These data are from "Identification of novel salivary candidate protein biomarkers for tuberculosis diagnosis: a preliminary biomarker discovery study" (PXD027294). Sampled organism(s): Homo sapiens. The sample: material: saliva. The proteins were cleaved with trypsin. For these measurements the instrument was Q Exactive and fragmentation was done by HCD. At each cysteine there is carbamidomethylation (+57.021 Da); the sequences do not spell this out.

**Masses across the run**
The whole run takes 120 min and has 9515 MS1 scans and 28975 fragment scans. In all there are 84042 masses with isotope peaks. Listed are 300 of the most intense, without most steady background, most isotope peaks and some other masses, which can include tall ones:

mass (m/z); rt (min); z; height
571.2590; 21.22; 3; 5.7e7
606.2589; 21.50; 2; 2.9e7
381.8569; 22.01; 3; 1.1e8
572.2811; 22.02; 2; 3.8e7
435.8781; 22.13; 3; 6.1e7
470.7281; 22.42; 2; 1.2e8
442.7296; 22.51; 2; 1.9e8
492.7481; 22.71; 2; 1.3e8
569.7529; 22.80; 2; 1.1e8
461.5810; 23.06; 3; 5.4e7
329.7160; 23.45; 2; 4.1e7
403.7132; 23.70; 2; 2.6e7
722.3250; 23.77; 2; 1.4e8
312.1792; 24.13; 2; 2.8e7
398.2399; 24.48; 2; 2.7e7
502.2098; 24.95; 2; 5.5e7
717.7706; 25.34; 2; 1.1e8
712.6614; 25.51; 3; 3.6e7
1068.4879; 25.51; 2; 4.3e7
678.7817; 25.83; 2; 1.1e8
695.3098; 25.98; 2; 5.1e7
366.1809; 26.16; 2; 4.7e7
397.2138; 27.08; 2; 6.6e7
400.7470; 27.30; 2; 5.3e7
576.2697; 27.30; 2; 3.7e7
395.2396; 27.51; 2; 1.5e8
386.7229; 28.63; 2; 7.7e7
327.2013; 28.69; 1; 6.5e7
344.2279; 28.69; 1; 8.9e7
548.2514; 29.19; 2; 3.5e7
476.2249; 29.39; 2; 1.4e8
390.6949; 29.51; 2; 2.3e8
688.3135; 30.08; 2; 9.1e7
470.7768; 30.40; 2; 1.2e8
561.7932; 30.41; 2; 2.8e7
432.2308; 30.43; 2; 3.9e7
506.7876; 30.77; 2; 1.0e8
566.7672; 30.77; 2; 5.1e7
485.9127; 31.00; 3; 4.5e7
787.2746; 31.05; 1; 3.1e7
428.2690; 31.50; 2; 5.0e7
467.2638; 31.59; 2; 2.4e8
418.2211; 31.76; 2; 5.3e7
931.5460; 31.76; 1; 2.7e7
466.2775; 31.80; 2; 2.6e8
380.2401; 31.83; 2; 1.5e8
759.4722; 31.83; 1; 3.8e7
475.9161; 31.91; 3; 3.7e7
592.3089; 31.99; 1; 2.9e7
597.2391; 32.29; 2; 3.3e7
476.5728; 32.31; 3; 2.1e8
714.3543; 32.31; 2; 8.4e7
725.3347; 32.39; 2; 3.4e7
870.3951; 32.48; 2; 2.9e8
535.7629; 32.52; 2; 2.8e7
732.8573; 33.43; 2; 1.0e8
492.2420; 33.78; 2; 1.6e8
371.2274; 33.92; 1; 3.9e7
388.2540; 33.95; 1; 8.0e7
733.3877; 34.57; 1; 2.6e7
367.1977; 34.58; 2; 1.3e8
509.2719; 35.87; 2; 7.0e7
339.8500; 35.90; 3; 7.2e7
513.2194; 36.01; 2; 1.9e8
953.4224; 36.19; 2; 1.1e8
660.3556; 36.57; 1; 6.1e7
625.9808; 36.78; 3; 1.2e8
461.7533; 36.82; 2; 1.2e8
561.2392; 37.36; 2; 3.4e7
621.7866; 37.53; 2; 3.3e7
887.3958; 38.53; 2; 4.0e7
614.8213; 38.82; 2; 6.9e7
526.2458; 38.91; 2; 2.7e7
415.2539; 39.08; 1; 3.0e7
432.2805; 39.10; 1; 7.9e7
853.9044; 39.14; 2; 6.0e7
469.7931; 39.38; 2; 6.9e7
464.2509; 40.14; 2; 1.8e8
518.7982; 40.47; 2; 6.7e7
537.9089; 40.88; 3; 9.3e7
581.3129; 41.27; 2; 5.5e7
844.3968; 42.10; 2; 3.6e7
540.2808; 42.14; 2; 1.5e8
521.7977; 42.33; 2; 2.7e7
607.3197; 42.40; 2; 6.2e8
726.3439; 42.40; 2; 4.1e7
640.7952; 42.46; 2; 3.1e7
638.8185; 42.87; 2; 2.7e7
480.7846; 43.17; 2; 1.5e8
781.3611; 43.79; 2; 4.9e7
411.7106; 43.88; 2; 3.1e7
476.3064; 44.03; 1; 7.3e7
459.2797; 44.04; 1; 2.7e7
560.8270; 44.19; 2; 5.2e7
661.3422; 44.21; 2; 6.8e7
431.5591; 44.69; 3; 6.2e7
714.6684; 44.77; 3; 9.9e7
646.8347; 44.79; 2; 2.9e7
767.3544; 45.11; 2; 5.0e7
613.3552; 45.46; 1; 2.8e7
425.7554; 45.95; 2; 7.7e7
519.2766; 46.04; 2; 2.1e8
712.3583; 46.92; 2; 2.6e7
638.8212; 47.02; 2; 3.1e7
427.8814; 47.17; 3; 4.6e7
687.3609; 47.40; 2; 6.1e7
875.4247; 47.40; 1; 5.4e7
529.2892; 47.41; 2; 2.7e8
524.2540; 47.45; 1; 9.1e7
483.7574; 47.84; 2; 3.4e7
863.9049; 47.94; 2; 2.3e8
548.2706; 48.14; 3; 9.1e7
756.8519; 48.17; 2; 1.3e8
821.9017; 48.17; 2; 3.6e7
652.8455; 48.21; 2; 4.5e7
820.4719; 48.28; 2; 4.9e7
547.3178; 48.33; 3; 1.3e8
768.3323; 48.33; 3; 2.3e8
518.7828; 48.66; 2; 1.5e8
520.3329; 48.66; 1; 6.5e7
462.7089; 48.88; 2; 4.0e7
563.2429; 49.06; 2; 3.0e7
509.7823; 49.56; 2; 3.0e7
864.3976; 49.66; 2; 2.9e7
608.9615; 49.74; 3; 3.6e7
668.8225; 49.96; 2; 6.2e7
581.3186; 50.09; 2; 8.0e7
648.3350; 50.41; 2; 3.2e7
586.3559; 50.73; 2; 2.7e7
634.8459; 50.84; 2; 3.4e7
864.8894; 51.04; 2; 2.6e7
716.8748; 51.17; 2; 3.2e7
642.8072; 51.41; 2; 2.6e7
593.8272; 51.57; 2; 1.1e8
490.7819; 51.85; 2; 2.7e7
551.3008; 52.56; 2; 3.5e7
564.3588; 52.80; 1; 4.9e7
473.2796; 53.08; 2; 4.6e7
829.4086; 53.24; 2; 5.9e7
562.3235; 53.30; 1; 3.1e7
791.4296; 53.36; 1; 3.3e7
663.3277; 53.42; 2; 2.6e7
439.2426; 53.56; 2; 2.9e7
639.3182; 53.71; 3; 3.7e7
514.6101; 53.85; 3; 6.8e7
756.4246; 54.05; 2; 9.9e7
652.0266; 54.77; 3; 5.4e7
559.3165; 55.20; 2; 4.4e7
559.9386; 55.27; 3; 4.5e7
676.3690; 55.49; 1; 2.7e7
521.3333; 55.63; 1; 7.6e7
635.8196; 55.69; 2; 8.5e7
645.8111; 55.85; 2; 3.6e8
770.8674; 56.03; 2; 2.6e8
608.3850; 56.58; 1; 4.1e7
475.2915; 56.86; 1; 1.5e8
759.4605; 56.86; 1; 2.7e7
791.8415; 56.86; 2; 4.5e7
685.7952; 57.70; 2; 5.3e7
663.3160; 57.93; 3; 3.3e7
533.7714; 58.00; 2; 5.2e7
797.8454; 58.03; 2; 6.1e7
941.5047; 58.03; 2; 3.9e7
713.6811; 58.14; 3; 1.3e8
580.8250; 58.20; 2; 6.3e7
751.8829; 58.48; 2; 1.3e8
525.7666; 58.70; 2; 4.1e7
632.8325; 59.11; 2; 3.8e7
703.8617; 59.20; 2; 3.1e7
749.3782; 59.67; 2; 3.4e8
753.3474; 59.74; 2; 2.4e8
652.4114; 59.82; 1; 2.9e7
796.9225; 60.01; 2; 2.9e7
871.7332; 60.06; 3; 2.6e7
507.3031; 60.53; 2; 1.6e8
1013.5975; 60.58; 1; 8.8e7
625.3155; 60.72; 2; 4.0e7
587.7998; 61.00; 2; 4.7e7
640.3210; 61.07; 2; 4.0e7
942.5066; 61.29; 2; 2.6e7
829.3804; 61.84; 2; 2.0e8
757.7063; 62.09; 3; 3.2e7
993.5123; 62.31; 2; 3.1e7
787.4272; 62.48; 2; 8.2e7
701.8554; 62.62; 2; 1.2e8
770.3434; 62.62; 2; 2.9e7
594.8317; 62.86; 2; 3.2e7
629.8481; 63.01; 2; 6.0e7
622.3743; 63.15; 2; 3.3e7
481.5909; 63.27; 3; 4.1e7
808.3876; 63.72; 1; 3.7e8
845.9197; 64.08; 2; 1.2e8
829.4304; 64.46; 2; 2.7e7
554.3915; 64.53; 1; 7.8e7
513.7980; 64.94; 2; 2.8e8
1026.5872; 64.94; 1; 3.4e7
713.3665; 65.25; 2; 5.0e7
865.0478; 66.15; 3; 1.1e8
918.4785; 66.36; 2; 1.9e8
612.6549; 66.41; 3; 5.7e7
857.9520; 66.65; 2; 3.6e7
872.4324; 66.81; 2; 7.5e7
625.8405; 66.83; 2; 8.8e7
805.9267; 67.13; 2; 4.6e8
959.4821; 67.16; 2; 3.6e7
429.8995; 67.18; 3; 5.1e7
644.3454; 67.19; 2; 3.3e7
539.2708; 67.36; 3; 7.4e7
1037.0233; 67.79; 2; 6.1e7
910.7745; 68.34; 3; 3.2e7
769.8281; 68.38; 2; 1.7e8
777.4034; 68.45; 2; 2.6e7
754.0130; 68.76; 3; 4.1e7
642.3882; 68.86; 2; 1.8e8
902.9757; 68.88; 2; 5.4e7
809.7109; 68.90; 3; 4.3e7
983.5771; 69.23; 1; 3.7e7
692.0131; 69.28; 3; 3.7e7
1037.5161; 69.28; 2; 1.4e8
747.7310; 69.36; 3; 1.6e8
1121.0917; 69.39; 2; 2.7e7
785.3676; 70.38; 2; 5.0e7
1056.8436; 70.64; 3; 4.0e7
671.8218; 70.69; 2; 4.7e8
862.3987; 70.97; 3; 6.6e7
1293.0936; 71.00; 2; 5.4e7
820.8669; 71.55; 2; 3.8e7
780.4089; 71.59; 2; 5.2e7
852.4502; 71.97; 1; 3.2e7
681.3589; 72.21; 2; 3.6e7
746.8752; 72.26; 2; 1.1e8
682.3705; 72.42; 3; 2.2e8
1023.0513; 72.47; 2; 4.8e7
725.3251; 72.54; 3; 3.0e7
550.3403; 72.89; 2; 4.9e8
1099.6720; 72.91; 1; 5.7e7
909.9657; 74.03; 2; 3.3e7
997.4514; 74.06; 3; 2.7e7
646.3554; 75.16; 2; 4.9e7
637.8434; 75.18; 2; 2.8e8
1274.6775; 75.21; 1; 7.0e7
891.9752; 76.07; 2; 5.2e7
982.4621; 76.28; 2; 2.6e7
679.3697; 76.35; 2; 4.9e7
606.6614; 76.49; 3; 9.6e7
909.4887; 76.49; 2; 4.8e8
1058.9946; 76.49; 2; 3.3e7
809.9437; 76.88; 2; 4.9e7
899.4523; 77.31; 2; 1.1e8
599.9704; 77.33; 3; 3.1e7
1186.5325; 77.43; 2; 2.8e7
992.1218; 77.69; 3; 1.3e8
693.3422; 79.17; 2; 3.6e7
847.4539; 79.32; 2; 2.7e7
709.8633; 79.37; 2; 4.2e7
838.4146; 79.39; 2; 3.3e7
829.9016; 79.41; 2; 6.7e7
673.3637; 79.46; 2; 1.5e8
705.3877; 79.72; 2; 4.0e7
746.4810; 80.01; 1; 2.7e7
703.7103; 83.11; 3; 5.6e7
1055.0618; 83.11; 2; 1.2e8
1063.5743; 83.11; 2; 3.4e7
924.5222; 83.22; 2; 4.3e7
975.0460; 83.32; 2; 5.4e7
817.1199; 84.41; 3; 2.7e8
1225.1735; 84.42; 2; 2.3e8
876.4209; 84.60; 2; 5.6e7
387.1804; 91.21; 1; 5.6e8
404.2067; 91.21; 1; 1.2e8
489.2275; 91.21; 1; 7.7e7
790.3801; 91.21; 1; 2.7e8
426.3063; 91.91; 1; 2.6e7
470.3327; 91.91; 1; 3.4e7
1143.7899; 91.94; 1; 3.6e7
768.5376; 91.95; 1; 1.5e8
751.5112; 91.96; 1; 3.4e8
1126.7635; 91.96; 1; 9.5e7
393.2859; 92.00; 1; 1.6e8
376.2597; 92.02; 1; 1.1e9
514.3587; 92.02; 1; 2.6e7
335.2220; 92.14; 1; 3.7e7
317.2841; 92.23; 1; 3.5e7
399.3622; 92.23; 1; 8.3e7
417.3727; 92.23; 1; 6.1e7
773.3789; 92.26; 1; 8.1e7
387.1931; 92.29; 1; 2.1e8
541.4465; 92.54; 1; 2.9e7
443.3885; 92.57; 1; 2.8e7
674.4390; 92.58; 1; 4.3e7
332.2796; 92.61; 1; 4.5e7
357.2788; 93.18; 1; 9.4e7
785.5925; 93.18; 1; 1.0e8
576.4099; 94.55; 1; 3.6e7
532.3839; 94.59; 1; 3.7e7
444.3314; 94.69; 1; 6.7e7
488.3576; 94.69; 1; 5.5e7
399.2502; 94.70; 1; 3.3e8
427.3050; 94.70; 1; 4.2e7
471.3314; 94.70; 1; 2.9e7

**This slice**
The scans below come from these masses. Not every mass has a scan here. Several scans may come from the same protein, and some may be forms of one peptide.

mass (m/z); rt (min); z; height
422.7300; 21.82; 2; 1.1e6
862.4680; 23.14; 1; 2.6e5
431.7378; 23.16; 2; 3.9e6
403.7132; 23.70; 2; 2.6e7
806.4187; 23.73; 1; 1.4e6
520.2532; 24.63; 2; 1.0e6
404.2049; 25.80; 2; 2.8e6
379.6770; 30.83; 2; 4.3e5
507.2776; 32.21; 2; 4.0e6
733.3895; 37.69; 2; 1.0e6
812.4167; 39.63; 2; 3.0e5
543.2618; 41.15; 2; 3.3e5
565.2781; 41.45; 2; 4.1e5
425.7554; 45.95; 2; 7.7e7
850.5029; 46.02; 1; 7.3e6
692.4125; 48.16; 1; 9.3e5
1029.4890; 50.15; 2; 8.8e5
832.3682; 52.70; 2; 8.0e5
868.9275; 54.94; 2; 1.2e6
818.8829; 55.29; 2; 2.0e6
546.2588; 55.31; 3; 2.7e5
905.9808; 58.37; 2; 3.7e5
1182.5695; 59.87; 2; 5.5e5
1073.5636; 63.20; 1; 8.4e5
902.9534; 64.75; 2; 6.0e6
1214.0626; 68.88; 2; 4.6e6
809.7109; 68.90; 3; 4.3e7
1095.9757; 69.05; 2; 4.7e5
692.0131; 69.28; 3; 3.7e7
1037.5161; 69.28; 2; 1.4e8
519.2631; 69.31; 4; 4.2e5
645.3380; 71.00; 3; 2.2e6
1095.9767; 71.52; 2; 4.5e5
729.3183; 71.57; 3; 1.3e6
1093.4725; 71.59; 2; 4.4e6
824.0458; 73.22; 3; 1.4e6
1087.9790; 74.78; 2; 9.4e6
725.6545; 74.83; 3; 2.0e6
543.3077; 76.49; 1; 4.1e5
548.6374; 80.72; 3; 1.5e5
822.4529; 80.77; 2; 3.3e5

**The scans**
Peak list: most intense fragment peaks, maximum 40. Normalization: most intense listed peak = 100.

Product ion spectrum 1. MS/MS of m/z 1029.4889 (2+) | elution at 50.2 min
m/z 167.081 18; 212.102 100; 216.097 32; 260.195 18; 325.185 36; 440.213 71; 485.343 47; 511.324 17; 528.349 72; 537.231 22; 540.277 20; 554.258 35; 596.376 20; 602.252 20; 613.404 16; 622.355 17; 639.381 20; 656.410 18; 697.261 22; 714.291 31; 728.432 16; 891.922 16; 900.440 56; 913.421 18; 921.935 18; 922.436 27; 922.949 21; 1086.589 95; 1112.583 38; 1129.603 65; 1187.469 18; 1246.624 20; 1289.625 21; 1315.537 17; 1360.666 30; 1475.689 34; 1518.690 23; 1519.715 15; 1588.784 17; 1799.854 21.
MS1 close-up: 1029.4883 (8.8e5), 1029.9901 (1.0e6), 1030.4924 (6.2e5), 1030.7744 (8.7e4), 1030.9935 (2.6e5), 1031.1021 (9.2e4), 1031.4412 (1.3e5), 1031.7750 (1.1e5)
Peptide call: unknown

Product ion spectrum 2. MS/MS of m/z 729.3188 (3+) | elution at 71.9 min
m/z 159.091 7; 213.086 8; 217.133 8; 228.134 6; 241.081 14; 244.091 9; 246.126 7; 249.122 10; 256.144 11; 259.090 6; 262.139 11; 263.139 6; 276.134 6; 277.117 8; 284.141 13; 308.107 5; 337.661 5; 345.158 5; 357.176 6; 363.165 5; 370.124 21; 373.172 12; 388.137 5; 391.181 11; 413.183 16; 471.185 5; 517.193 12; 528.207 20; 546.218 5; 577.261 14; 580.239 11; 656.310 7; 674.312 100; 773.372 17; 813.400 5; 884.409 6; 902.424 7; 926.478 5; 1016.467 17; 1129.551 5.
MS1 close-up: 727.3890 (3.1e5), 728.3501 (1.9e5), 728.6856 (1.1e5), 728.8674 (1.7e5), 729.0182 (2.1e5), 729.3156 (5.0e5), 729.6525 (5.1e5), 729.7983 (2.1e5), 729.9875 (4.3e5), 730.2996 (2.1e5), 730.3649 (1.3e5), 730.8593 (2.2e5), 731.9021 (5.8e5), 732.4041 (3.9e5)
Peptide call: EEEFCSFQINEVPWEDK
Chance of being right: 99%
Interpreted peaks: immonium W at 159.091; IN internal at 228.134; b2-H2O at 241.081; NE internal at 244.091; EF-CO internal at 249.122; PW-CO internal at 256.144; b2 at 259.090; y2 at 262.139; FQ internal at 276.134; EF internal at 277.117; PW internal at 284.141; FC internal at 308.107; y5²⁺ at 337.661; INE internal at 357.176; SFQ internal at 363.165; b3-H2O at 370.124; y3-H2O at 373.172; b3 at 388.137; y3 at 391.181; PWE internal at 413.183; b4-H2O at 517.193; PWED internal at 528.207; y4 at 577.261; y5 at 674.312; y7-H2O at 884.409; y7 at 902.424; y8 at 1016.467; y9 at 1129.551

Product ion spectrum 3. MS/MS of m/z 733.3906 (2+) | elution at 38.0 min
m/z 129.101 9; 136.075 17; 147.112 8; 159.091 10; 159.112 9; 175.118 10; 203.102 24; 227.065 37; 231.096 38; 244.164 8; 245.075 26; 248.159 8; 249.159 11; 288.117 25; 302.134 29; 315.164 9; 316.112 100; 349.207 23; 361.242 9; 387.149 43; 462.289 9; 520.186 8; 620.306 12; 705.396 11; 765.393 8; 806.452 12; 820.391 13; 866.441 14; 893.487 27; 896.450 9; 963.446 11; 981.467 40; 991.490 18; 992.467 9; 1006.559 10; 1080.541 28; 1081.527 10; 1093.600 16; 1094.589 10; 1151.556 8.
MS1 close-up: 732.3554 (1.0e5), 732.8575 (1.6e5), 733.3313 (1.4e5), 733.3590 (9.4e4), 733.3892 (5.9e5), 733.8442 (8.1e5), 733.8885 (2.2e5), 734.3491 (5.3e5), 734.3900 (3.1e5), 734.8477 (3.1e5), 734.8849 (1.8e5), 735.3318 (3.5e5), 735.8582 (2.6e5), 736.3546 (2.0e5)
Peptide call: TEAASLSTGSTVTIK
Chance of being right: 98%
Interpreted peaks: y1-H2O at 129.101; y1 at 147.112; a2 at 203.102; b2 at 231.096; b3 at 302.134; y3 at 361.242; y8 at 806.452; y9 at 893.487; y10 at 1006.559; y11 at 1093.600

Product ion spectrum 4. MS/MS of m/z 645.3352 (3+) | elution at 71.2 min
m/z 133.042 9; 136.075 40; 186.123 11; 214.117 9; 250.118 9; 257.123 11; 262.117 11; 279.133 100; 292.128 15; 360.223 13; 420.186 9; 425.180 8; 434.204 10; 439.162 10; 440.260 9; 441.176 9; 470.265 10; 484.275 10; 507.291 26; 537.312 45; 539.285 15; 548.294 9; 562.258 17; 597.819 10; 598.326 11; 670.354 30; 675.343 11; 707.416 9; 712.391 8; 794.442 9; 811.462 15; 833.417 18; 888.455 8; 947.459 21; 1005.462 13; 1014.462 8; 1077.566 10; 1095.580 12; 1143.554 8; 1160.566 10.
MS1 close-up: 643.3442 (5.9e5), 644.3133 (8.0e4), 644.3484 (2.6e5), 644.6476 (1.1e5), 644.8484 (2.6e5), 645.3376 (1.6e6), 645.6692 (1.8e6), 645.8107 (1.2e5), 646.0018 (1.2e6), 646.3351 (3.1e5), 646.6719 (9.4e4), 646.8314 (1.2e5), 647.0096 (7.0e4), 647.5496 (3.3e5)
Peptide call: AAYQQIVGGVNYYFNVK
Chance of being right: 90%
Interpreted peaks: immonium Y at 136.075; VGG internal at 214.117; y3 at 360.223; YQQ internal at 420.186; YFN internal at 425.180; b4 at 434.204; NYY internal at 441.176; y4 at 507.291; b5 at 562.258; y5 at 670.354; b6 at 675.343; y6 at 833.417; b9 at 888.455; y7 at 947.459; y10 at 1160.566

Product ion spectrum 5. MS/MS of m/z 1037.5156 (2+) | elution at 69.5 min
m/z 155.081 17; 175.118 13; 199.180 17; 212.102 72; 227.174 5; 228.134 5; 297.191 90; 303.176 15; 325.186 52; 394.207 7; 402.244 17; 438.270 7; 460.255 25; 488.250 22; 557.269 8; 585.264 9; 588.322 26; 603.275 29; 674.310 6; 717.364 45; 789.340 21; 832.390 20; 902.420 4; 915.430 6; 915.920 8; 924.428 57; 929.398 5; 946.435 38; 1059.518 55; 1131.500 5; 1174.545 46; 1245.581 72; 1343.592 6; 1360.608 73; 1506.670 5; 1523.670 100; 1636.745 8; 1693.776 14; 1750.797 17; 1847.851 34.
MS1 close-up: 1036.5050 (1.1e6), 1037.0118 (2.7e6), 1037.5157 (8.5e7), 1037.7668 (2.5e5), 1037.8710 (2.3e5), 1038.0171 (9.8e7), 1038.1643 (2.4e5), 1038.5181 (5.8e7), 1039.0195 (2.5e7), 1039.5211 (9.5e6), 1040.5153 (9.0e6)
Peptide call: IIPGGIYDADLNDEWVQR
Chance of being right: 99%
Interpreted peaks: PG internal at 155.081; y1 at 175.118; a2 at 199.180; PGG internal at 212.102; b2 at 227.174; LN internal at 228.134; y2 at 303.176; IPGG internal at 325.186; y3 at 402.244; b5 at 438.270; PGGIY internal at 488.250; y4 at 588.322; PGGIYD internal at 603.275; y5 at 717.364; y6 at 832.390; y16-H2O²⁺ at 915.430; y16-NH3²⁺ at 915.920; y16²⁺ at 924.428; y7 at 946.435; y8 at 1059.518; y9 at 1174.545; y10 at 1245.581; y11-NH3 at 1343.592; y11 at 1360.608; y12 at 1523.670; y13 at 1636.745; y14 at 1693.776; y15 at 1750.797; y16 at 1847.851

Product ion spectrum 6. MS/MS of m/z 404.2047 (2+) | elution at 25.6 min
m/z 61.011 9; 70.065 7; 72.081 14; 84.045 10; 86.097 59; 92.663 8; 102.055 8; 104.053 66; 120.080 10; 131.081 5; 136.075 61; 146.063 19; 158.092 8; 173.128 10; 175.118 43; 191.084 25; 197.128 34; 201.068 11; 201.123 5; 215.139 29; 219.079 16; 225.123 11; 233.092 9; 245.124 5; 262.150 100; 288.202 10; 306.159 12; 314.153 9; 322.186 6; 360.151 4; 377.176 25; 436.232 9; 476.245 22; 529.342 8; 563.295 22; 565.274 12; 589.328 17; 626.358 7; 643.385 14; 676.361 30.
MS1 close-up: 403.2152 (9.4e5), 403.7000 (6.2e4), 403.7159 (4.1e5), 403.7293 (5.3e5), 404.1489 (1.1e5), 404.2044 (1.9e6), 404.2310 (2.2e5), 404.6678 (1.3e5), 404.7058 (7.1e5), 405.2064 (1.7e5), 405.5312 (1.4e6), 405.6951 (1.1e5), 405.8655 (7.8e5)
Peptide call: MSLVN[Deamidated]SR
Chance of being right: 99%
Interpreted peaks: immonium V at 72.081; immonium L/I at 86.097; immonium M at 104.053; y1-NH3 at 158.092; SL-CO internal at 173.128; y1 at 175.118; a2 at 191.084; b2-H2O at 201.068; SL internal at 201.123; b2 at 219.079; y2-NH3 at 245.124; y2 at 262.150; b3-H2O at 314.153; y3-NH3 at 360.151; y3 at 377.176; y4 at 476.245; y5 at 589.328; y6 at 676.361

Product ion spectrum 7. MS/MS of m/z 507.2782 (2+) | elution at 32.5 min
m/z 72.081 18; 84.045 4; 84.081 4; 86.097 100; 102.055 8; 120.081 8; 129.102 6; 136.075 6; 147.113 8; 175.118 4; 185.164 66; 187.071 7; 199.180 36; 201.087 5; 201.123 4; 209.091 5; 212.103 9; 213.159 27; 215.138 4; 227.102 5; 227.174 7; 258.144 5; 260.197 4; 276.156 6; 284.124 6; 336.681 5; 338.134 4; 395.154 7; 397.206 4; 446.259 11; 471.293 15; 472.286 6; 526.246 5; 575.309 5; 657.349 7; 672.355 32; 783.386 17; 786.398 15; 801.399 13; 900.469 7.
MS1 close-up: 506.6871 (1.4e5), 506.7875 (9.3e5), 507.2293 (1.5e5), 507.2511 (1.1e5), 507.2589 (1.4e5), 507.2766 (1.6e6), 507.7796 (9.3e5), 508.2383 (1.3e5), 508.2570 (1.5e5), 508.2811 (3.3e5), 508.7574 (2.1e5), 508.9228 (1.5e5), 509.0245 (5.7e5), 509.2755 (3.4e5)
Peptide call: LVEPEGLEK
Chance of being right: 99%
Interpreted peaks: immonium V at 72.081; immonium E-H2O at 84.045; immonium K-NH3 at 84.081; immonium L/I at 86.097; immonium E at 102.055; y1-H2O at 129.102; y1 at 147.113; a2 at 185.164; EG internal at 187.071; EP-H2O internal at 209.091; b2 at 213.159; EP internal at 227.102; y2-H2O at 258.144; y2 at 276.156; PEG internal at 284.124; y6²⁺ at 336.681; PEGL internal at 397.206; y4 at 446.259; y5 at 575.309; y6 at 672.355; y7-H2O at 783.386; y7 at 801.399; y8 at 900.469

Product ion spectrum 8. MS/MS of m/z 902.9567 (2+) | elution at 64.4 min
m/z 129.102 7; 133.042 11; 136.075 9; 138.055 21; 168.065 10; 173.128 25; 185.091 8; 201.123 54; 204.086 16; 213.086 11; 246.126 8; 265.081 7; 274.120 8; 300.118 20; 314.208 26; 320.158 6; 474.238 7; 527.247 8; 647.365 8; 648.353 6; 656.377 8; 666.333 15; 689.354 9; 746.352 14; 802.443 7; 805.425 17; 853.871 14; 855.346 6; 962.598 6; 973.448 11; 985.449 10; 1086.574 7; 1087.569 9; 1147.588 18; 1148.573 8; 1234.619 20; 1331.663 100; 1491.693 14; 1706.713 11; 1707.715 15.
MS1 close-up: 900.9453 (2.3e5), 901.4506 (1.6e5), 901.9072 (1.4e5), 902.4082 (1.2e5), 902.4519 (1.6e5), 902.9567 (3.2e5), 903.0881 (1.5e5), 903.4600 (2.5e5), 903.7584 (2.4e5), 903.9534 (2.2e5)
Peptide call: SLLCPSGGEVSEELSLK
Chance of being right: 90%
Interpreted peaks: y1-H2O at 129.102; immonium C(cam) at 133.042; a2 at 173.128; PS internal at 185.091; b2 at 201.123; LC-CO internal at 246.126; LC internal at 274.120; b3 at 314.208; b4 at 474.238; PSGGEV internal at 527.247; y13²⁺ at 666.333; y14²⁺ at 746.352; y7 at 805.425; y11 at 1147.588; y12 at 1234.619; y13 at 1331.663; y14 at 1491.693

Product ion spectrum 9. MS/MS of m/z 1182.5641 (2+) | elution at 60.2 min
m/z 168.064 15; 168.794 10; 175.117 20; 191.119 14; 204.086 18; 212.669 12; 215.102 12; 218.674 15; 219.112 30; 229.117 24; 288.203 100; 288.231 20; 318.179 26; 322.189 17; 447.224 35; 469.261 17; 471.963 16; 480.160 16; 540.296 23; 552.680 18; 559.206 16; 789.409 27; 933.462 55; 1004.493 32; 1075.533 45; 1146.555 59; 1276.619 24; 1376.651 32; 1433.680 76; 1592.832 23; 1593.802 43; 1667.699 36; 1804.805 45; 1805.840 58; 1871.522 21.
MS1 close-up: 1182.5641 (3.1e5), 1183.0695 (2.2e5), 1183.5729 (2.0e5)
Peptide call: AFVEINEQGTEAAAGSGSEIDIR
Chance of being right: 99%
Interpreted peaks: y1 at 175.117; a2 at 191.119; b2 at 219.112; VE internal at 229.117; y2 at 288.203; b3 at 318.179; b4 at 447.224; y7 at 789.409; y9 at 933.462; y10 at 1004.493; y11 at 1075.533; y12 at 1146.555; y14 at 1376.651; y15 at 1433.680; y18 at 1804.805

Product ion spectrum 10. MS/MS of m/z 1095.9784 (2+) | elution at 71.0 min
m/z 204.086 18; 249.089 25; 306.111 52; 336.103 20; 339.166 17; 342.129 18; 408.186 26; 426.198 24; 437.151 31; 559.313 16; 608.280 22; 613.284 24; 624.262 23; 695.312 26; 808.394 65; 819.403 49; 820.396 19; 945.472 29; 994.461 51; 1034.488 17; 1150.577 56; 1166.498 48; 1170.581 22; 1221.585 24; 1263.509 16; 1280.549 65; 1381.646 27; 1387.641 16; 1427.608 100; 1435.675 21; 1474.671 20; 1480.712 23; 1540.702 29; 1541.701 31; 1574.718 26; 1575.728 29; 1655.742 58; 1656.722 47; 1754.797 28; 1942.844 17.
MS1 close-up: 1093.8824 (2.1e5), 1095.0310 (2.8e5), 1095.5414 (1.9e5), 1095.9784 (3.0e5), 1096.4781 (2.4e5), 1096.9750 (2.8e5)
Peptide call: TM[Oxidation]GMVDIFNGDADLSGMTGSR
Chance of being right: 99%
Interpreted peaks: b2 at 249.089; b3 at 306.111; M[Oxidation]GM internal at 336.103; b4 at 437.151; y6 at 608.280; y7 at 695.312; y8 at 808.394; y10 at 994.461; y12 at 1166.498; y13 at 1280.549; y14 at 1427.608; y15 at 1540.702; y15 13C at 1541.701; y16 at 1655.742; y17 at 1754.797; y19 at 1942.844

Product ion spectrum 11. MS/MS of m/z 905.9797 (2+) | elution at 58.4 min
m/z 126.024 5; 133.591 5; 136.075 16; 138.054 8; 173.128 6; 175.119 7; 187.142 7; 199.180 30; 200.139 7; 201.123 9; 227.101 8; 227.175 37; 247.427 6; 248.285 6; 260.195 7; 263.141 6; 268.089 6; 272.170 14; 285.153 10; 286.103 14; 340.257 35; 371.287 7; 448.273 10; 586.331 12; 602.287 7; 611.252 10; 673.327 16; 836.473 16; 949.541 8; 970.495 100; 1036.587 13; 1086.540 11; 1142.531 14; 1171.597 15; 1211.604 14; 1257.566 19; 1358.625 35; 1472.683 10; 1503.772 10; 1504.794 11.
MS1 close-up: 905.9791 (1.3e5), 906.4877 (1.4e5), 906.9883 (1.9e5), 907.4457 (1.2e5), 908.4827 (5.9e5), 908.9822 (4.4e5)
Peptide call: IILLTDGDPTVGETNPR
Chance of being right: 99%
Interpreted peaks: TV-CO internal at 173.128; y1 at 175.119; a2 at 199.180; TV internal at 201.123; b2 at 227.175; y2 at 272.170; b3 at 340.257; y6 at 673.327; y9 at 970.495; y11 at 1142.531; y12 at 1257.566; y13 at 1358.625

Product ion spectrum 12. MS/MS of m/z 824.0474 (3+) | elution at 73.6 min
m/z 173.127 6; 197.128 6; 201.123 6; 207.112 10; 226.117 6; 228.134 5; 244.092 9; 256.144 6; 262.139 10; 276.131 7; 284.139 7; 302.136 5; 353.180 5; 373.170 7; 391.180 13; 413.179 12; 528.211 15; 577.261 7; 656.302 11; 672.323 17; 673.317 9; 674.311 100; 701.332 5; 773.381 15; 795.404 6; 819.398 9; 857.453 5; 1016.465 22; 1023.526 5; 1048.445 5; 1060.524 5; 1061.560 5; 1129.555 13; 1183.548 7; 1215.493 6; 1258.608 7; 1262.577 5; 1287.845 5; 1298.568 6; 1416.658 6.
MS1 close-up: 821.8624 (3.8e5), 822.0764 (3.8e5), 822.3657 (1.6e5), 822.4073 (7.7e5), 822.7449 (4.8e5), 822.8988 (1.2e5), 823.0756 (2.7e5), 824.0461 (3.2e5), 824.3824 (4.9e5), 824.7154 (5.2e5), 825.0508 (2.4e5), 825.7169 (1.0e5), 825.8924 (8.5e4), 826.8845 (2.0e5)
Against scan 2, the neutral mass is about 284.19 Da heavier. Shared peaks include that scan's y2, y3, y4, y5, y8 and y9. Shifted by that mass: scan 2's b3 to 672.323 (b5 here).
Peptide call: LK[Carbamyl]EEEFCSFQINEVPWEDK
Chance of being right: 55%
Close rivals: [Carbamyl]-LKEEEFCSFQINEVPWEDK [30%]
Same sequence; the site is what is uncertain.
Interpreted peaks for the first candidate: VP internal at 197.128; IN internal at 228.134; NE internal at 244.092; PW-CO internal at 256.144; y2 at 262.139; FQ internal at 276.131; PW internal at 284.139; y3-H2O at 373.170; y3 at 391.180; PWE internal at 413.179; PWED internal at 528.211; y4 at 577.261; y5-H2O at 656.302; b5 at 672.323; y5 at 674.311; y6 at 773.381; y8 at 1016.465; b8-H2O at 1048.445; y9 at 1129.555

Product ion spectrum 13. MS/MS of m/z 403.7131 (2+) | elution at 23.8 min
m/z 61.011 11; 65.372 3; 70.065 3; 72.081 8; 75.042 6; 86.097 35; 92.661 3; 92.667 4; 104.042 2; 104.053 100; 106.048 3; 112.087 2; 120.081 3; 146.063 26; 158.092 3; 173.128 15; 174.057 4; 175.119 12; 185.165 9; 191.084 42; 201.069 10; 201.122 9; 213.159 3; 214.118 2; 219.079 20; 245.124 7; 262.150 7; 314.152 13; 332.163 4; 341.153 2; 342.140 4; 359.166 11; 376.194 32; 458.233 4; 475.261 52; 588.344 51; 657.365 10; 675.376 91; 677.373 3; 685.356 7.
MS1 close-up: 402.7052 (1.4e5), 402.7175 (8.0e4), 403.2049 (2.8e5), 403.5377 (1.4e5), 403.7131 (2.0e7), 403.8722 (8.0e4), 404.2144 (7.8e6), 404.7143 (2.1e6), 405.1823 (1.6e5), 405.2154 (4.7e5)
Relative to scan 6, the neutral mass is about 0.98 Da lighter. The peaks in common include scan 6's b2, y1 and y2. Moved by the same mass: that scan's y3 to 376.194, y4 to 475.261, y5 to 588.344, y6 to 675.376.
Peptide call: MSLVNSR
Chance of being right: 99%
Interpreted peaks: immonium V at 72.081; immonium L/I at 86.097; immonium M at 104.053; immonium R-NH3 at 112.087; y1-NH3 at 158.092; SL-CO internal at 173.128; y1 at 175.119; LV-CO internal at 185.165; a2 at 191.084; b2-H2O at 201.069; SL internal at 201.122; LV internal at 213.159; VN internal at 214.118; b2 at 219.079; y2-NH3 at 245.124; y2 at 262.150; b3-H2O at 314.152; b3 at 332.163; y3-NH3 at 359.166; y3 at 376.194; y4-NH3 at 458.233; y4 at 475.261; y5 at 588.344; y6-H2O at 657.365; y6 at 675.376

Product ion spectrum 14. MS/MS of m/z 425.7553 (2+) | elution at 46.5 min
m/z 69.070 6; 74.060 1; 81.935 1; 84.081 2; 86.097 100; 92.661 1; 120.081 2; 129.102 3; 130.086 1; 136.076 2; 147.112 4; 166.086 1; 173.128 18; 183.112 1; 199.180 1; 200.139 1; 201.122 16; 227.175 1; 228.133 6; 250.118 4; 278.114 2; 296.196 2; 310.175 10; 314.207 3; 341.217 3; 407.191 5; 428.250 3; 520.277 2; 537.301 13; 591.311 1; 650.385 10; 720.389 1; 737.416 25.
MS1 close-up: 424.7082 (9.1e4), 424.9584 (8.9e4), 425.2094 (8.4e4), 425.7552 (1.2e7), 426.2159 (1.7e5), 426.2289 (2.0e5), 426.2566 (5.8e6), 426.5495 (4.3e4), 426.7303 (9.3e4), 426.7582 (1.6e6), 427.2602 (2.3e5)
Peptide call: ISILNYK
Chance of being right: 99%
Interpreted peaks: immonium K-NH3 at 84.081; immonium L/I at 86.097; y1-H2O at 129.102; y1-NH3 at 130.086; immonium Y at 136.076; y1 at 147.112; a2 at 173.128; b2-H2O at 183.112; IL-CO internal at 199.180; LN-CO internal at 200.139; b2 at 201.122; IL internal at 227.175; LN internal at 228.133; NY-CO internal at 250.118; NY internal at 278.114; b3-H2O at 296.196; y2 at 310.175; b3 at 314.207; ILN internal at 341.217; y3-NH3 at 407.191; SILN internal at 428.250; y4-NH3 at 520.277; y4 at 537.301; y5 at 650.385; y6-NH3 at 720.389; y6 at 737.416

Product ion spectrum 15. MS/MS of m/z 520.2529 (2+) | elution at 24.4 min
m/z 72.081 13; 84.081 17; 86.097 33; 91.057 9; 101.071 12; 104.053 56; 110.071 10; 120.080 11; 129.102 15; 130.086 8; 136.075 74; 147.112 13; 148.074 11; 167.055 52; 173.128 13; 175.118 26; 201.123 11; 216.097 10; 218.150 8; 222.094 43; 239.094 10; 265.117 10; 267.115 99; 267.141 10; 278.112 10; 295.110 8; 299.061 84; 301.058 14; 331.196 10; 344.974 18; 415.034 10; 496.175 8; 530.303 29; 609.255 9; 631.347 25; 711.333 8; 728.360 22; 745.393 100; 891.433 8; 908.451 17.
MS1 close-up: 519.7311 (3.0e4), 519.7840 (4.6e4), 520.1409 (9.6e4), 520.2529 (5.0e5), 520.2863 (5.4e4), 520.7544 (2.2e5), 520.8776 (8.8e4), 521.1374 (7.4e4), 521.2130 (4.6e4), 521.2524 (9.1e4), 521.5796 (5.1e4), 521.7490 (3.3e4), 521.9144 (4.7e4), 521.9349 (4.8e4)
Peptide call: MYNTGNIAR
Chance of being right: 99%
Interpreted peaks: immonium L/I at 86.097; immonium M at 104.053; immonium Y at 136.075; y1 at 175.118; NT internal at 216.097; a2 at 267.115; YN internal at 278.112; b2 at 295.110; y5 at 530.303; y6 at 631.347; y7-NH3 at 728.360; y7 at 745.393; y8-NH3 at 891.433; y8 at 908.451

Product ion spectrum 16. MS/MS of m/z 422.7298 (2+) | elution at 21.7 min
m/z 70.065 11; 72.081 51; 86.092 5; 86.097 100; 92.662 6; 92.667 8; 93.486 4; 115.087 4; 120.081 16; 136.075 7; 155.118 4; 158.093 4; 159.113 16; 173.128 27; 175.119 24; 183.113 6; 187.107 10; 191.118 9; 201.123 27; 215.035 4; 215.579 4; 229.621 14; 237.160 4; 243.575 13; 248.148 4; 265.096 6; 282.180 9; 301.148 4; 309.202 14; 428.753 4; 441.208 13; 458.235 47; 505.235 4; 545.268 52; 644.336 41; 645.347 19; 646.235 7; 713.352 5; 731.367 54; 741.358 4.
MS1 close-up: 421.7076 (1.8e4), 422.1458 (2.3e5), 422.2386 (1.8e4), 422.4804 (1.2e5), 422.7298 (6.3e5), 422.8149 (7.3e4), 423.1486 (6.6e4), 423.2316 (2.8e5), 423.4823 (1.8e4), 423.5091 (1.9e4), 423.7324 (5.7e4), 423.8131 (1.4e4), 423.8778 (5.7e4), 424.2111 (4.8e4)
Peptide call: LSVSPGER
Chance of being right: 99%
Interpreted peaks: immonium P at 70.065; immonium V at 72.081; immonium L/I at 86.097; y1-NH3 at 158.093; SV-CO internal at 159.113; a2 at 173.128; y1 at 175.119; b2-H2O at 183.113; SV internal at 187.107; b2 at 201.123; y4²⁺ at 229.621; b3-H2O at 282.180; y4-NH3 at 441.208; y4 at 458.235; y5 at 545.268; y6 at 644.336; y7-H2O at 713.352; y7 at 731.367

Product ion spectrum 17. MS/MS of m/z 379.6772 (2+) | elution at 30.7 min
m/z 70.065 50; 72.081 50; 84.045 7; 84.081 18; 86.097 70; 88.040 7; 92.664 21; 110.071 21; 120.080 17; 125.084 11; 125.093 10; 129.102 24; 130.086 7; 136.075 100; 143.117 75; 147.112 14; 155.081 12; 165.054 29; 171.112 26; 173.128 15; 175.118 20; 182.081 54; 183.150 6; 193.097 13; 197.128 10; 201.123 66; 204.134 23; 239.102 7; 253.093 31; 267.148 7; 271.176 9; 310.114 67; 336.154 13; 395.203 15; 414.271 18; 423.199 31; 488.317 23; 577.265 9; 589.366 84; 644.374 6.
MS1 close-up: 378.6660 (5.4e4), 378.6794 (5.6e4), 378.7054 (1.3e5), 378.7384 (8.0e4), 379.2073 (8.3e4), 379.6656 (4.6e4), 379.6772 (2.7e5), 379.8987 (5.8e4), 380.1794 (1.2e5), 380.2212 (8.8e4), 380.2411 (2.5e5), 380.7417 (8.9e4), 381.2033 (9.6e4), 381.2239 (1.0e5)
Peptide call: DHGLPGY
Chance of being right: 95%
Interpreted peaks: immonium P at 70.065; immonium L/I at 86.097; a1 at 88.040; immonium H at 110.071; immonium Y at 136.075; GL-CO internal at 143.117; PG internal at 155.081; GL internal at 171.112; y1 at 182.081; y2 at 239.102; b2 at 253.093; b3 at 310.114; y3 at 336.154; a4 at 395.203; b4 at 423.199

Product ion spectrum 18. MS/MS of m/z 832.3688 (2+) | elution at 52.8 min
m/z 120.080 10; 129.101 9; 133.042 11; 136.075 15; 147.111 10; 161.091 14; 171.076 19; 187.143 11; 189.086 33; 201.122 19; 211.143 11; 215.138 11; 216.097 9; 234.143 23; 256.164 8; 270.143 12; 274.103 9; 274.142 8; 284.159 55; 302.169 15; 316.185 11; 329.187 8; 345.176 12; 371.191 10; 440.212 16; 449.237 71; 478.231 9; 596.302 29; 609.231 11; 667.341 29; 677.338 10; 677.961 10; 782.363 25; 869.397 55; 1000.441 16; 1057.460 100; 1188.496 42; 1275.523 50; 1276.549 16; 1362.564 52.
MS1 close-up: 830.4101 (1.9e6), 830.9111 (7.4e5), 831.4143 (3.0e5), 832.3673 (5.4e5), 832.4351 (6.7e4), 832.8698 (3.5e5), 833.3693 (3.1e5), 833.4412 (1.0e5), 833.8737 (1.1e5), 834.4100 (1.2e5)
Peptide call: STLSSMGMSDAFSQSK
Chance of being right: 99%
Interpreted peaks: immonium F at 120.080; y1-H2O at 129.101; y1 at 147.111; a2 at 161.091; b2-H2O at 171.076; TL-CO internal at 187.143; b2 at 189.086; LS internal at 201.122; TL internal at 215.138; SQ internal at 216.097; y2 at 234.143; SDA internal at 274.103; b3-H2O at 284.159; b3 at 302.169; y3-NH3 at 345.176; b4-H2O at 371.191; y4 at 449.237; y5 at 596.302; y6 at 667.341; y7 at 782.363; y8 at 869.397; y9 at 1000.441; y10 at 1057.460; y11 at 1188.496; y12 at 1275.523; y13 at 1362.564

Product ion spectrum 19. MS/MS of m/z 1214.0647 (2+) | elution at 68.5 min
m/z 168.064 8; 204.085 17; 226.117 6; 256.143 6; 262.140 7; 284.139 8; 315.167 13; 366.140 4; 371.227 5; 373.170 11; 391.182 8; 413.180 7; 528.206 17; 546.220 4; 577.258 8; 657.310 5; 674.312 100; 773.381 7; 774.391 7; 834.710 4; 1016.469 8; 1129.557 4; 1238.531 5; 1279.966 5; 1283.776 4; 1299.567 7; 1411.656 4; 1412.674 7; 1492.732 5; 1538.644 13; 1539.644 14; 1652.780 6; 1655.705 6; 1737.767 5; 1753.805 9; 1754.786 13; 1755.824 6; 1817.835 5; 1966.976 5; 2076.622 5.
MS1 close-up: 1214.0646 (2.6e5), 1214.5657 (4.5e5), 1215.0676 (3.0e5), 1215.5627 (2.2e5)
Relative to scan 2, this peptide measures about 241.18 Da heavier. The peaks in common include scan 2's y2, y3, y4, y5, y8 and y9.
Peptide call: LKEEEFCSFQINEVPWEDK
Chance of being right: 90%
Interpreted peaks: PW-CO internal at 256.143; y2 at 262.140; PW internal at 284.139; b3 at 371.227; y3-H2O at 373.170; y3 at 391.182; PWE internal at 413.180; PWED internal at 528.206; y4 at 577.258; y5 at 674.312; y6 at 773.381; y8 at 1016.469; y9 at 1129.557; b11 at 1411.656; b14 at 1753.805

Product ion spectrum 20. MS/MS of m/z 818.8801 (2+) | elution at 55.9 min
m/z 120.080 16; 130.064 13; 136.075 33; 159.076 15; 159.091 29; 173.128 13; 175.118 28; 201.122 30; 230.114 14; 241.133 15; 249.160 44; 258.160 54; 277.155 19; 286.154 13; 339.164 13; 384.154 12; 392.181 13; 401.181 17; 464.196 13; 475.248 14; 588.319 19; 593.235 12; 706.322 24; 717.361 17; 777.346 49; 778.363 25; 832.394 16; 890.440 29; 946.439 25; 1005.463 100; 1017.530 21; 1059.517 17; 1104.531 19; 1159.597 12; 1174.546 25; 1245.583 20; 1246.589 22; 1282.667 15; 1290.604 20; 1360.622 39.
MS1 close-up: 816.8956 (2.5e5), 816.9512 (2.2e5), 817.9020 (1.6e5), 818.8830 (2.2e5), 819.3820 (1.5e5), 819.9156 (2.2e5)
Against scan 5, this peptide measures about 437.27 Da lighter. The peaks in common include scan 5's y4, y5, y6, y7, y8, y9, y10 and y11.
Peptide call: IYDADLNDEWVQR
Chance of being right: 99%
Interpreted peaks: immonium Y at 136.075; immonium W at 159.091; y1 at 175.118; a2 at 249.160; b2 at 277.155; y2-NH3 at 286.154; b3 at 392.181; y4 at 588.319; y5 at 717.361; y6 at 832.394; y7 at 946.439; y8 at 1059.517; y9 at 1174.546; y10 at 1245.583; y10 13C at 1246.589; y11 at 1360.622

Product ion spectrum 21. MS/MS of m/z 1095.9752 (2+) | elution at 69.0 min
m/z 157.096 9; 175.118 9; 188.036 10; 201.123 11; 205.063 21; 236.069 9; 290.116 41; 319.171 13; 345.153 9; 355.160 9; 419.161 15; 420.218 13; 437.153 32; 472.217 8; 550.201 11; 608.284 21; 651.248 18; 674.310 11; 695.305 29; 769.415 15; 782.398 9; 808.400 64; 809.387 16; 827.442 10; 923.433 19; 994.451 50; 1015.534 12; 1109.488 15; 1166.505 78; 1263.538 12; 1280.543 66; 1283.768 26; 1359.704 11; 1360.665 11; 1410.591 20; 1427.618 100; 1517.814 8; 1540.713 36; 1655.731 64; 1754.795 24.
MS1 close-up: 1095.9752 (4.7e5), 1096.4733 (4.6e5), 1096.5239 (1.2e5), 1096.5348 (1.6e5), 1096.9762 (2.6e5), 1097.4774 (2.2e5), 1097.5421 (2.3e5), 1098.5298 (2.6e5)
The same precursor as scan 10, but 2 min earlier. A modification may sit on another residue here, which would move the fragments between the two sites. The peaks in common include scan 10's y8, y10, y12, y13, y14, y15, y16 and y17.
Peptide call: TMGM[Oxidation]VDIFNGDADLSGMTGSR
Chance of being right: 95%
Interpreted peaks: y1 at 175.118; LS internal at 201.123; GM[Oxidation] internal at 205.063; b3 at 290.116; y3 at 319.171; GM[Oxidation]VD internal at 419.161; y4 at 420.218; b4 at 437.153; b5-CH4SO at 472.217; y6 at 608.284; b6 at 651.248; y7 at 695.305; y8 at 808.400; y9 at 923.433; y10 at 994.451; y11 at 1109.488; y12 at 1166.505; y13-NH3 at 1263.538; y13 at 1280.543; y14-NH3 at 1410.591; y14 at 1427.618; y15 at 1540.713; y16 at 1655.731; y17 at 1754.795

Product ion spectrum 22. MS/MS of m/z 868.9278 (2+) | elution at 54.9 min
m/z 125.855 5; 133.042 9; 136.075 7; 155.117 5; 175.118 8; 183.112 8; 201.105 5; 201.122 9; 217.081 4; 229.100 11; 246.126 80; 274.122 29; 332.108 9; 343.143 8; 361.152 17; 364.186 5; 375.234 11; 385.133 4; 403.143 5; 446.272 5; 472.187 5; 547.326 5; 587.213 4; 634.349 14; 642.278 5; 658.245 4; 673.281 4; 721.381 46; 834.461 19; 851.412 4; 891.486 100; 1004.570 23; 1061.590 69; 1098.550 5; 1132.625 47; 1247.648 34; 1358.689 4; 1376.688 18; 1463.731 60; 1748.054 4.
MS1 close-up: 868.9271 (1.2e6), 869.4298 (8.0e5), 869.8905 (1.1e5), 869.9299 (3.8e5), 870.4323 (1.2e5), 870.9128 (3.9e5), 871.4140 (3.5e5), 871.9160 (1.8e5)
Peptide call: CLSEDAGLGISSTASLR
Chance of being right: 99%
Interpreted peaks: a1 at 133.042; y1 at 175.118; LS-H2O internal at 183.112; LS internal at 201.122; SE internal at 217.081; a2 at 246.126; b2 at 274.122; SED internal at 332.108; b3-H2O at 343.143; b3 at 361.152; y3 at 375.234; SEDA internal at 403.143; y4 at 446.272; b4-H2O at 472.187; y5 at 547.326; b5-H2O at 587.213; y6 at 634.349; b6-H2O at 658.245; y7 at 721.381; y8 at 834.461; y9 at 891.486; y10 at 1004.570; y11 at 1061.590; y12 at 1132.625; y13 at 1247.648; y14-H2O at 1358.689; y14 at 1376.688; y15 at 1463.731

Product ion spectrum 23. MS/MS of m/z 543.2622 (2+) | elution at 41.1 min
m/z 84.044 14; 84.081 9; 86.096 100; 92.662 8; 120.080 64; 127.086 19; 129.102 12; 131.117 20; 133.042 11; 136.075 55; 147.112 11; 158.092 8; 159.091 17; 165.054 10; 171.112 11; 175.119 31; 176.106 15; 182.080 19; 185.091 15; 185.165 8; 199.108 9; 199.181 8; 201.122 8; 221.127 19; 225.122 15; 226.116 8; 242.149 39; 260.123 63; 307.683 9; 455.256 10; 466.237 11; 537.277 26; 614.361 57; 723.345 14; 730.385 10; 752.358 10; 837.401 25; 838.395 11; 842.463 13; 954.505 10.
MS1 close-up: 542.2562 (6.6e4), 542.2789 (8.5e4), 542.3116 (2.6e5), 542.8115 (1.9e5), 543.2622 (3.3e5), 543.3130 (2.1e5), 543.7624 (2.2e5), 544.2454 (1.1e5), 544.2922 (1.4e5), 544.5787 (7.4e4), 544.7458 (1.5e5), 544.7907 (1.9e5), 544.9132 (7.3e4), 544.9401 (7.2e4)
Peptide call: FTNWAQYR
Chance of being right: 99%
Interpreted peaks: immonium Q-NH3 at 84.044; immonium F at 120.080; immonium Y at 136.075; y1-NH3 at 158.092; immonium W at 159.091; y1 at 175.119; a2 at 221.127; y3 at 466.237; y4 at 537.277; y5 at 723.345; y6 at 837.401

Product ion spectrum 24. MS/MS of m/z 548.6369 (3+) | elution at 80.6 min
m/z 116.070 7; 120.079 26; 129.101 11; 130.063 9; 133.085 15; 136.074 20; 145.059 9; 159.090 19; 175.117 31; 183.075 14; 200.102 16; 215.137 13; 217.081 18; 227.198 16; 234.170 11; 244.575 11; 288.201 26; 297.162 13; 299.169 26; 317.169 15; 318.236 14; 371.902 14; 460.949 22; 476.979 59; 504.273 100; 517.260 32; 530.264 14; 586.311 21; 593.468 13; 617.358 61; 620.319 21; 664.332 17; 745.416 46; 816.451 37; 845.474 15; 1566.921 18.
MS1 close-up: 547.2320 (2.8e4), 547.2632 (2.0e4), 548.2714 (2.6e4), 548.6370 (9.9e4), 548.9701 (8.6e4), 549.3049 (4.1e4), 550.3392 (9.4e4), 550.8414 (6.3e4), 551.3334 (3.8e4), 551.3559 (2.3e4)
Peptide call: QGLISSIEAQLSELR
Chance of being right: 99%
Interpreted peaks: y1 at 175.117; AQ internal at 200.102; SE internal at 217.081; y2 at 288.201; b3 at 299.169; y4 at 504.273; b6 at 586.311; y5 at 617.358; y6 at 745.416; y7 at 816.451

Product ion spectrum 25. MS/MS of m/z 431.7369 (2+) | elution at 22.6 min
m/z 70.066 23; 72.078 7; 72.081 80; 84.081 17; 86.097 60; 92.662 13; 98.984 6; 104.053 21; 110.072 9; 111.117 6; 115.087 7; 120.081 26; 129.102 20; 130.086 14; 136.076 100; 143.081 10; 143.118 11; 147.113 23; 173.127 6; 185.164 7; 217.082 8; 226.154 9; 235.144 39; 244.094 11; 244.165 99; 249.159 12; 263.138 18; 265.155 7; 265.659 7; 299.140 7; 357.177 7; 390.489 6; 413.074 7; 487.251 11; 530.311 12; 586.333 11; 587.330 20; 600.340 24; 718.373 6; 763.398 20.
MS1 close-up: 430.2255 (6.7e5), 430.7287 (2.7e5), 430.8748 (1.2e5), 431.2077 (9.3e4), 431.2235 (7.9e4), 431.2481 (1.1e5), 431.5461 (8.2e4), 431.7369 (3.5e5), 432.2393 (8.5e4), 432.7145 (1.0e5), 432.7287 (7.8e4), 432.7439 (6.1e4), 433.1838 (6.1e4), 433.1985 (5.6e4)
Peptide call: VYIQDPK
Chance of being right: 98%
Interpreted peaks: immonium P at 70.066; immonium V at 72.081; immonium K-NH3 at 84.081; immonium L/I at 86.097; y1-H2O at 129.102; y1-NH3 at 130.086; immonium Y at 136.076; y1 at 147.113; y2-H2O at 226.154; a2 at 235.144; QD internal at 244.094; y2 at 244.165; b2 at 263.138; IQD internal at 357.177; y4 at 487.251; y5 at 600.340; y6 at 763.398

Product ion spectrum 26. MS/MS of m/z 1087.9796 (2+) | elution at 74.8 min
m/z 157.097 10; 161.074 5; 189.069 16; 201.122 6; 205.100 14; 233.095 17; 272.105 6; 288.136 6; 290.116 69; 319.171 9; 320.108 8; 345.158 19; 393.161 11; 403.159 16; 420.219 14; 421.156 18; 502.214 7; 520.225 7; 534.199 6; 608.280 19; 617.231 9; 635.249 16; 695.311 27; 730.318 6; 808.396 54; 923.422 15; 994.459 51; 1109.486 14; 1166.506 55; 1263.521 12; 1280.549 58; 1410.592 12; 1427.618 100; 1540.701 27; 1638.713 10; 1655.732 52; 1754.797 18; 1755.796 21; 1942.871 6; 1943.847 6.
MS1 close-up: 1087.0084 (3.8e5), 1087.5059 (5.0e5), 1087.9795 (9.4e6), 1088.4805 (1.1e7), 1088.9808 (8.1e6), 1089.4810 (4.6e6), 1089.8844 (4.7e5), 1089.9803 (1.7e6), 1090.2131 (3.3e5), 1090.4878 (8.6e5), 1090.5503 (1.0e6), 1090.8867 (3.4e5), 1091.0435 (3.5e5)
Compared with scan 21, this peptide measures about 15.99 Da lighter. Recurring here: that scan's y10, y11, y12, y13, y14, y15, y16 and y17. Moved by the same mass: that scan's b4 to 421.156, b6 to 635.249.
Peptide call: TMGMVDIFNGDADLSGMTGSR
Chance of being right: 99%
Interpreted peaks: MG-CO internal at 161.074; MG internal at 189.069; LS internal at 201.122; a2 at 205.100; b2 at 233.095; b3-H2O at 272.105; GMV internal at 288.136; b3 at 290.116; y3 at 319.171; MGM internal at 320.108; a4 at 393.161; y4 at 420.219; b4 at 421.156; b5-H2O at 502.214; b5 at 520.225; y6 at 608.280; b6 at 635.249; y7 at 695.311; b7-H2O at 730.318; y8 at 808.396; y9 at 923.422; y10 at 994.459; y11 at 1109.486; y12 at 1166.506; y13-NH3 at 1263.521; y13 at 1280.549; y14-NH3 at 1410.592; y14 at 1427.618; y15 at 1540.701; y16-NH3 at 1638.713; y16 at 1655.732; y17 at 1754.797; y17 13C at 1755.796; y19 at 1942.871

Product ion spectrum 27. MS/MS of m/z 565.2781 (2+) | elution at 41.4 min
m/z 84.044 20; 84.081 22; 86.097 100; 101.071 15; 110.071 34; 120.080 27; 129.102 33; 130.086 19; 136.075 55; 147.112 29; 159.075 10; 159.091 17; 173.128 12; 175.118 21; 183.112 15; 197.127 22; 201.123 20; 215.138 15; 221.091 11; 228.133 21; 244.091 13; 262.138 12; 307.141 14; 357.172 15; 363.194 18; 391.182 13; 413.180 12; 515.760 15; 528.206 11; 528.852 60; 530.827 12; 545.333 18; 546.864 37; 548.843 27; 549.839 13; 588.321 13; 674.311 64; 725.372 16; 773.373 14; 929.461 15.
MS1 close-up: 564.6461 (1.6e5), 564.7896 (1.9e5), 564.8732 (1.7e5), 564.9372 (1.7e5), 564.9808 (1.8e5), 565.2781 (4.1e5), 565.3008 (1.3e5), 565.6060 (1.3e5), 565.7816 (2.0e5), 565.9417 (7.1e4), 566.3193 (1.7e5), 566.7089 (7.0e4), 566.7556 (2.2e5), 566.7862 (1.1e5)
Compared with scan 2, the neutral mass is about 1056.39 Da lighter. Shared peaks include that scan's y2, y3 and y5.
Peptide call: INEVPWEDK
Chance of being right: 99%
Interpreted peaks: immonium E-H2O at 84.044; immonium K-NH3 at 84.081; immonium L/I at 86.097; y1-H2O at 129.102; y1-NH3 at 130.086; y1 at 147.112; immonium W at 159.091; b2 at 228.133; y2 at 262.138; b3 at 357.172; y3 at 391.182; PWE internal at 413.180; PWED internal at 528.206; y5 at 674.311; y6 at 773.373

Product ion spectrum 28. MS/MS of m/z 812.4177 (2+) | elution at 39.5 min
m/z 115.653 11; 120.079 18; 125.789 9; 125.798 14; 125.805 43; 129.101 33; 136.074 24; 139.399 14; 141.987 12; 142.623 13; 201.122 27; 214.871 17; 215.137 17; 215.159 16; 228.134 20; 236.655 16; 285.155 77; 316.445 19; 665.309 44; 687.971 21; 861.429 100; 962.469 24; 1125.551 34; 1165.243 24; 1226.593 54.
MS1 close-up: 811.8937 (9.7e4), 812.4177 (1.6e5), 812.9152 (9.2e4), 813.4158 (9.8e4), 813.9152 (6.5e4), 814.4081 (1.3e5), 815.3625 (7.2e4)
Peptide call: INGITYTPVSSTNEK
Chance of being right: 99%
Interpreted peaks: y1-H2O at 129.101; immonium Y at 136.074; IT internal at 215.137; b2 at 228.134; b3 at 285.155; y6 at 665.309; y8 at 861.429; y9 at 962.469; y11 at 1226.593

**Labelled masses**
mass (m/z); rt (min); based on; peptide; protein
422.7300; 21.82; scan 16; LSVSPGER; IGKV3D-15 (or a close relative)
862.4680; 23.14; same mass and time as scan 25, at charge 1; VYIQDPK; A2M
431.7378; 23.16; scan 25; VYIQDPK; A2M
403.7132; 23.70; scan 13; MSLVNSR; CST4 (or a close relative)
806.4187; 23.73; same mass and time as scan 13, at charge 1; MSLVNSR; CST4 (or a close relative)
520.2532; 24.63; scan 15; MYNTGNIAR; OLFM4
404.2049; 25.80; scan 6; MSLVN[Deamidated]SR; CST4 (or a close relative)
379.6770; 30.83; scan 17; DHGLPGY; MPO (or a close relative)
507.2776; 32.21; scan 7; LVEPEGLEK; A2M
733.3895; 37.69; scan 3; TEAASLSTGSTVTIK; CLC
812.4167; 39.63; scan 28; INGITYTPVSSTNEK; A2M
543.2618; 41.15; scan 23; FTNWAQYR; CHIT1 (or a close relative)
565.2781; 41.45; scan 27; INEVPWEDK; CST5
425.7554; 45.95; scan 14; ISILNYK; CST5
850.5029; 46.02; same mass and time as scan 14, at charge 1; ISILNYK; CST5
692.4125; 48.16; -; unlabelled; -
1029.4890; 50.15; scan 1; unlabelled; -
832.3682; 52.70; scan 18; STLSSMGMSDAFSQSK; SERPINB10
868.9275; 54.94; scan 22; CLSEDAGLGISSTASLR; A2M (or a close relative)
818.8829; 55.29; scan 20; IYDADLNDEWVQR; CST4
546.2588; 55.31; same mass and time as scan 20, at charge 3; IYDADLNDEWVQR; CST4
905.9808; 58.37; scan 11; IILLTDGDPTVGETNPR; ITIH4
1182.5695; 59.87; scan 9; AFVEINEQGTEAAAGSGSEIDIR; SERPINB10
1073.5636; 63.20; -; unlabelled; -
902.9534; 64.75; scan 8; SLLCPSGGEVSEELSLK; A2M
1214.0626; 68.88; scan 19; LKEEEFCSFQINEVPWEDK; CST5
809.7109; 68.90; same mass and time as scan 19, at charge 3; LKEEEFCSFQINEVPWEDK; CST5
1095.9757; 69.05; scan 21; TMGM[Oxidation]VDIFNGDADLSGMTGSR; SERPINB3
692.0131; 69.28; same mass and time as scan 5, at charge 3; IIPGGIYDADLNDEWVQR; CST4
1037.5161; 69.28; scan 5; IIPGGIYDADLNDEWVQR; CST4
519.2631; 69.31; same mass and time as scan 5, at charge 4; IIPGGIYDADLNDEWVQR; CST4
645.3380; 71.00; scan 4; AAYQQIVGGVNYYFNVK; CST5
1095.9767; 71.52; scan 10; TM[Oxidation]GMVDIFNGDADLSGMTGSR; SERPINB3
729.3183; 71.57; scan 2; EEEFCSFQINEVPWEDK; CST5
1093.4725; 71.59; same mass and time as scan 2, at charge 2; EEEFCSFQINEVPWEDK; CST5
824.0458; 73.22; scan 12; LK[Carbamyl]EEEFCSFQINEVPWEDK (site uncertain); CST5
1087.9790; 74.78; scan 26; TMGMVDIFNGDADLSGMTGSR; SERPINB3
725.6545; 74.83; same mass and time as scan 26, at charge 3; TMGMVDIFNGDADLSGMTGSR; SERPINB3
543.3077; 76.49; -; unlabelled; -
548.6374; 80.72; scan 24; QGLISSIEAQLSELR; KRT13 (or a close relative), a contaminant
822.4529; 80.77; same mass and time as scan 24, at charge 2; QGLISSIEAQLSELR; KRT13 (or a close relative), a contaminant

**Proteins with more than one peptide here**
- Scans 2, 4, 12, 14, 19 and 27: 5 peptides of Cystatin-D (CST5, P28325). These scans cover residues 73-89 and 113-138 of its 142 residues.
- Scans 5, 6, 13 and 20: 3 peptides of Cystatin-S (CST4, P01036). These scans cover residues 29-46 and 131-137 of its 141 residues. 1 of the peptides could also come from a close relative.
- Scans 7, 8, 22, 25 and 28: 5 peptides of Alpha-2-macroglobulin (A2M, P01023). These scans cover residues 165-171, 650-664, 771-787, 904-912 and 918-934 of its 1474 residues. 1 of the peptides could also come from a close relative.
- Scans 9 and 18: 2 peptides of Serpin B10 (SERPINB10, P48595). These scans cover residues 304-319 and 340-362 of its 397 residues.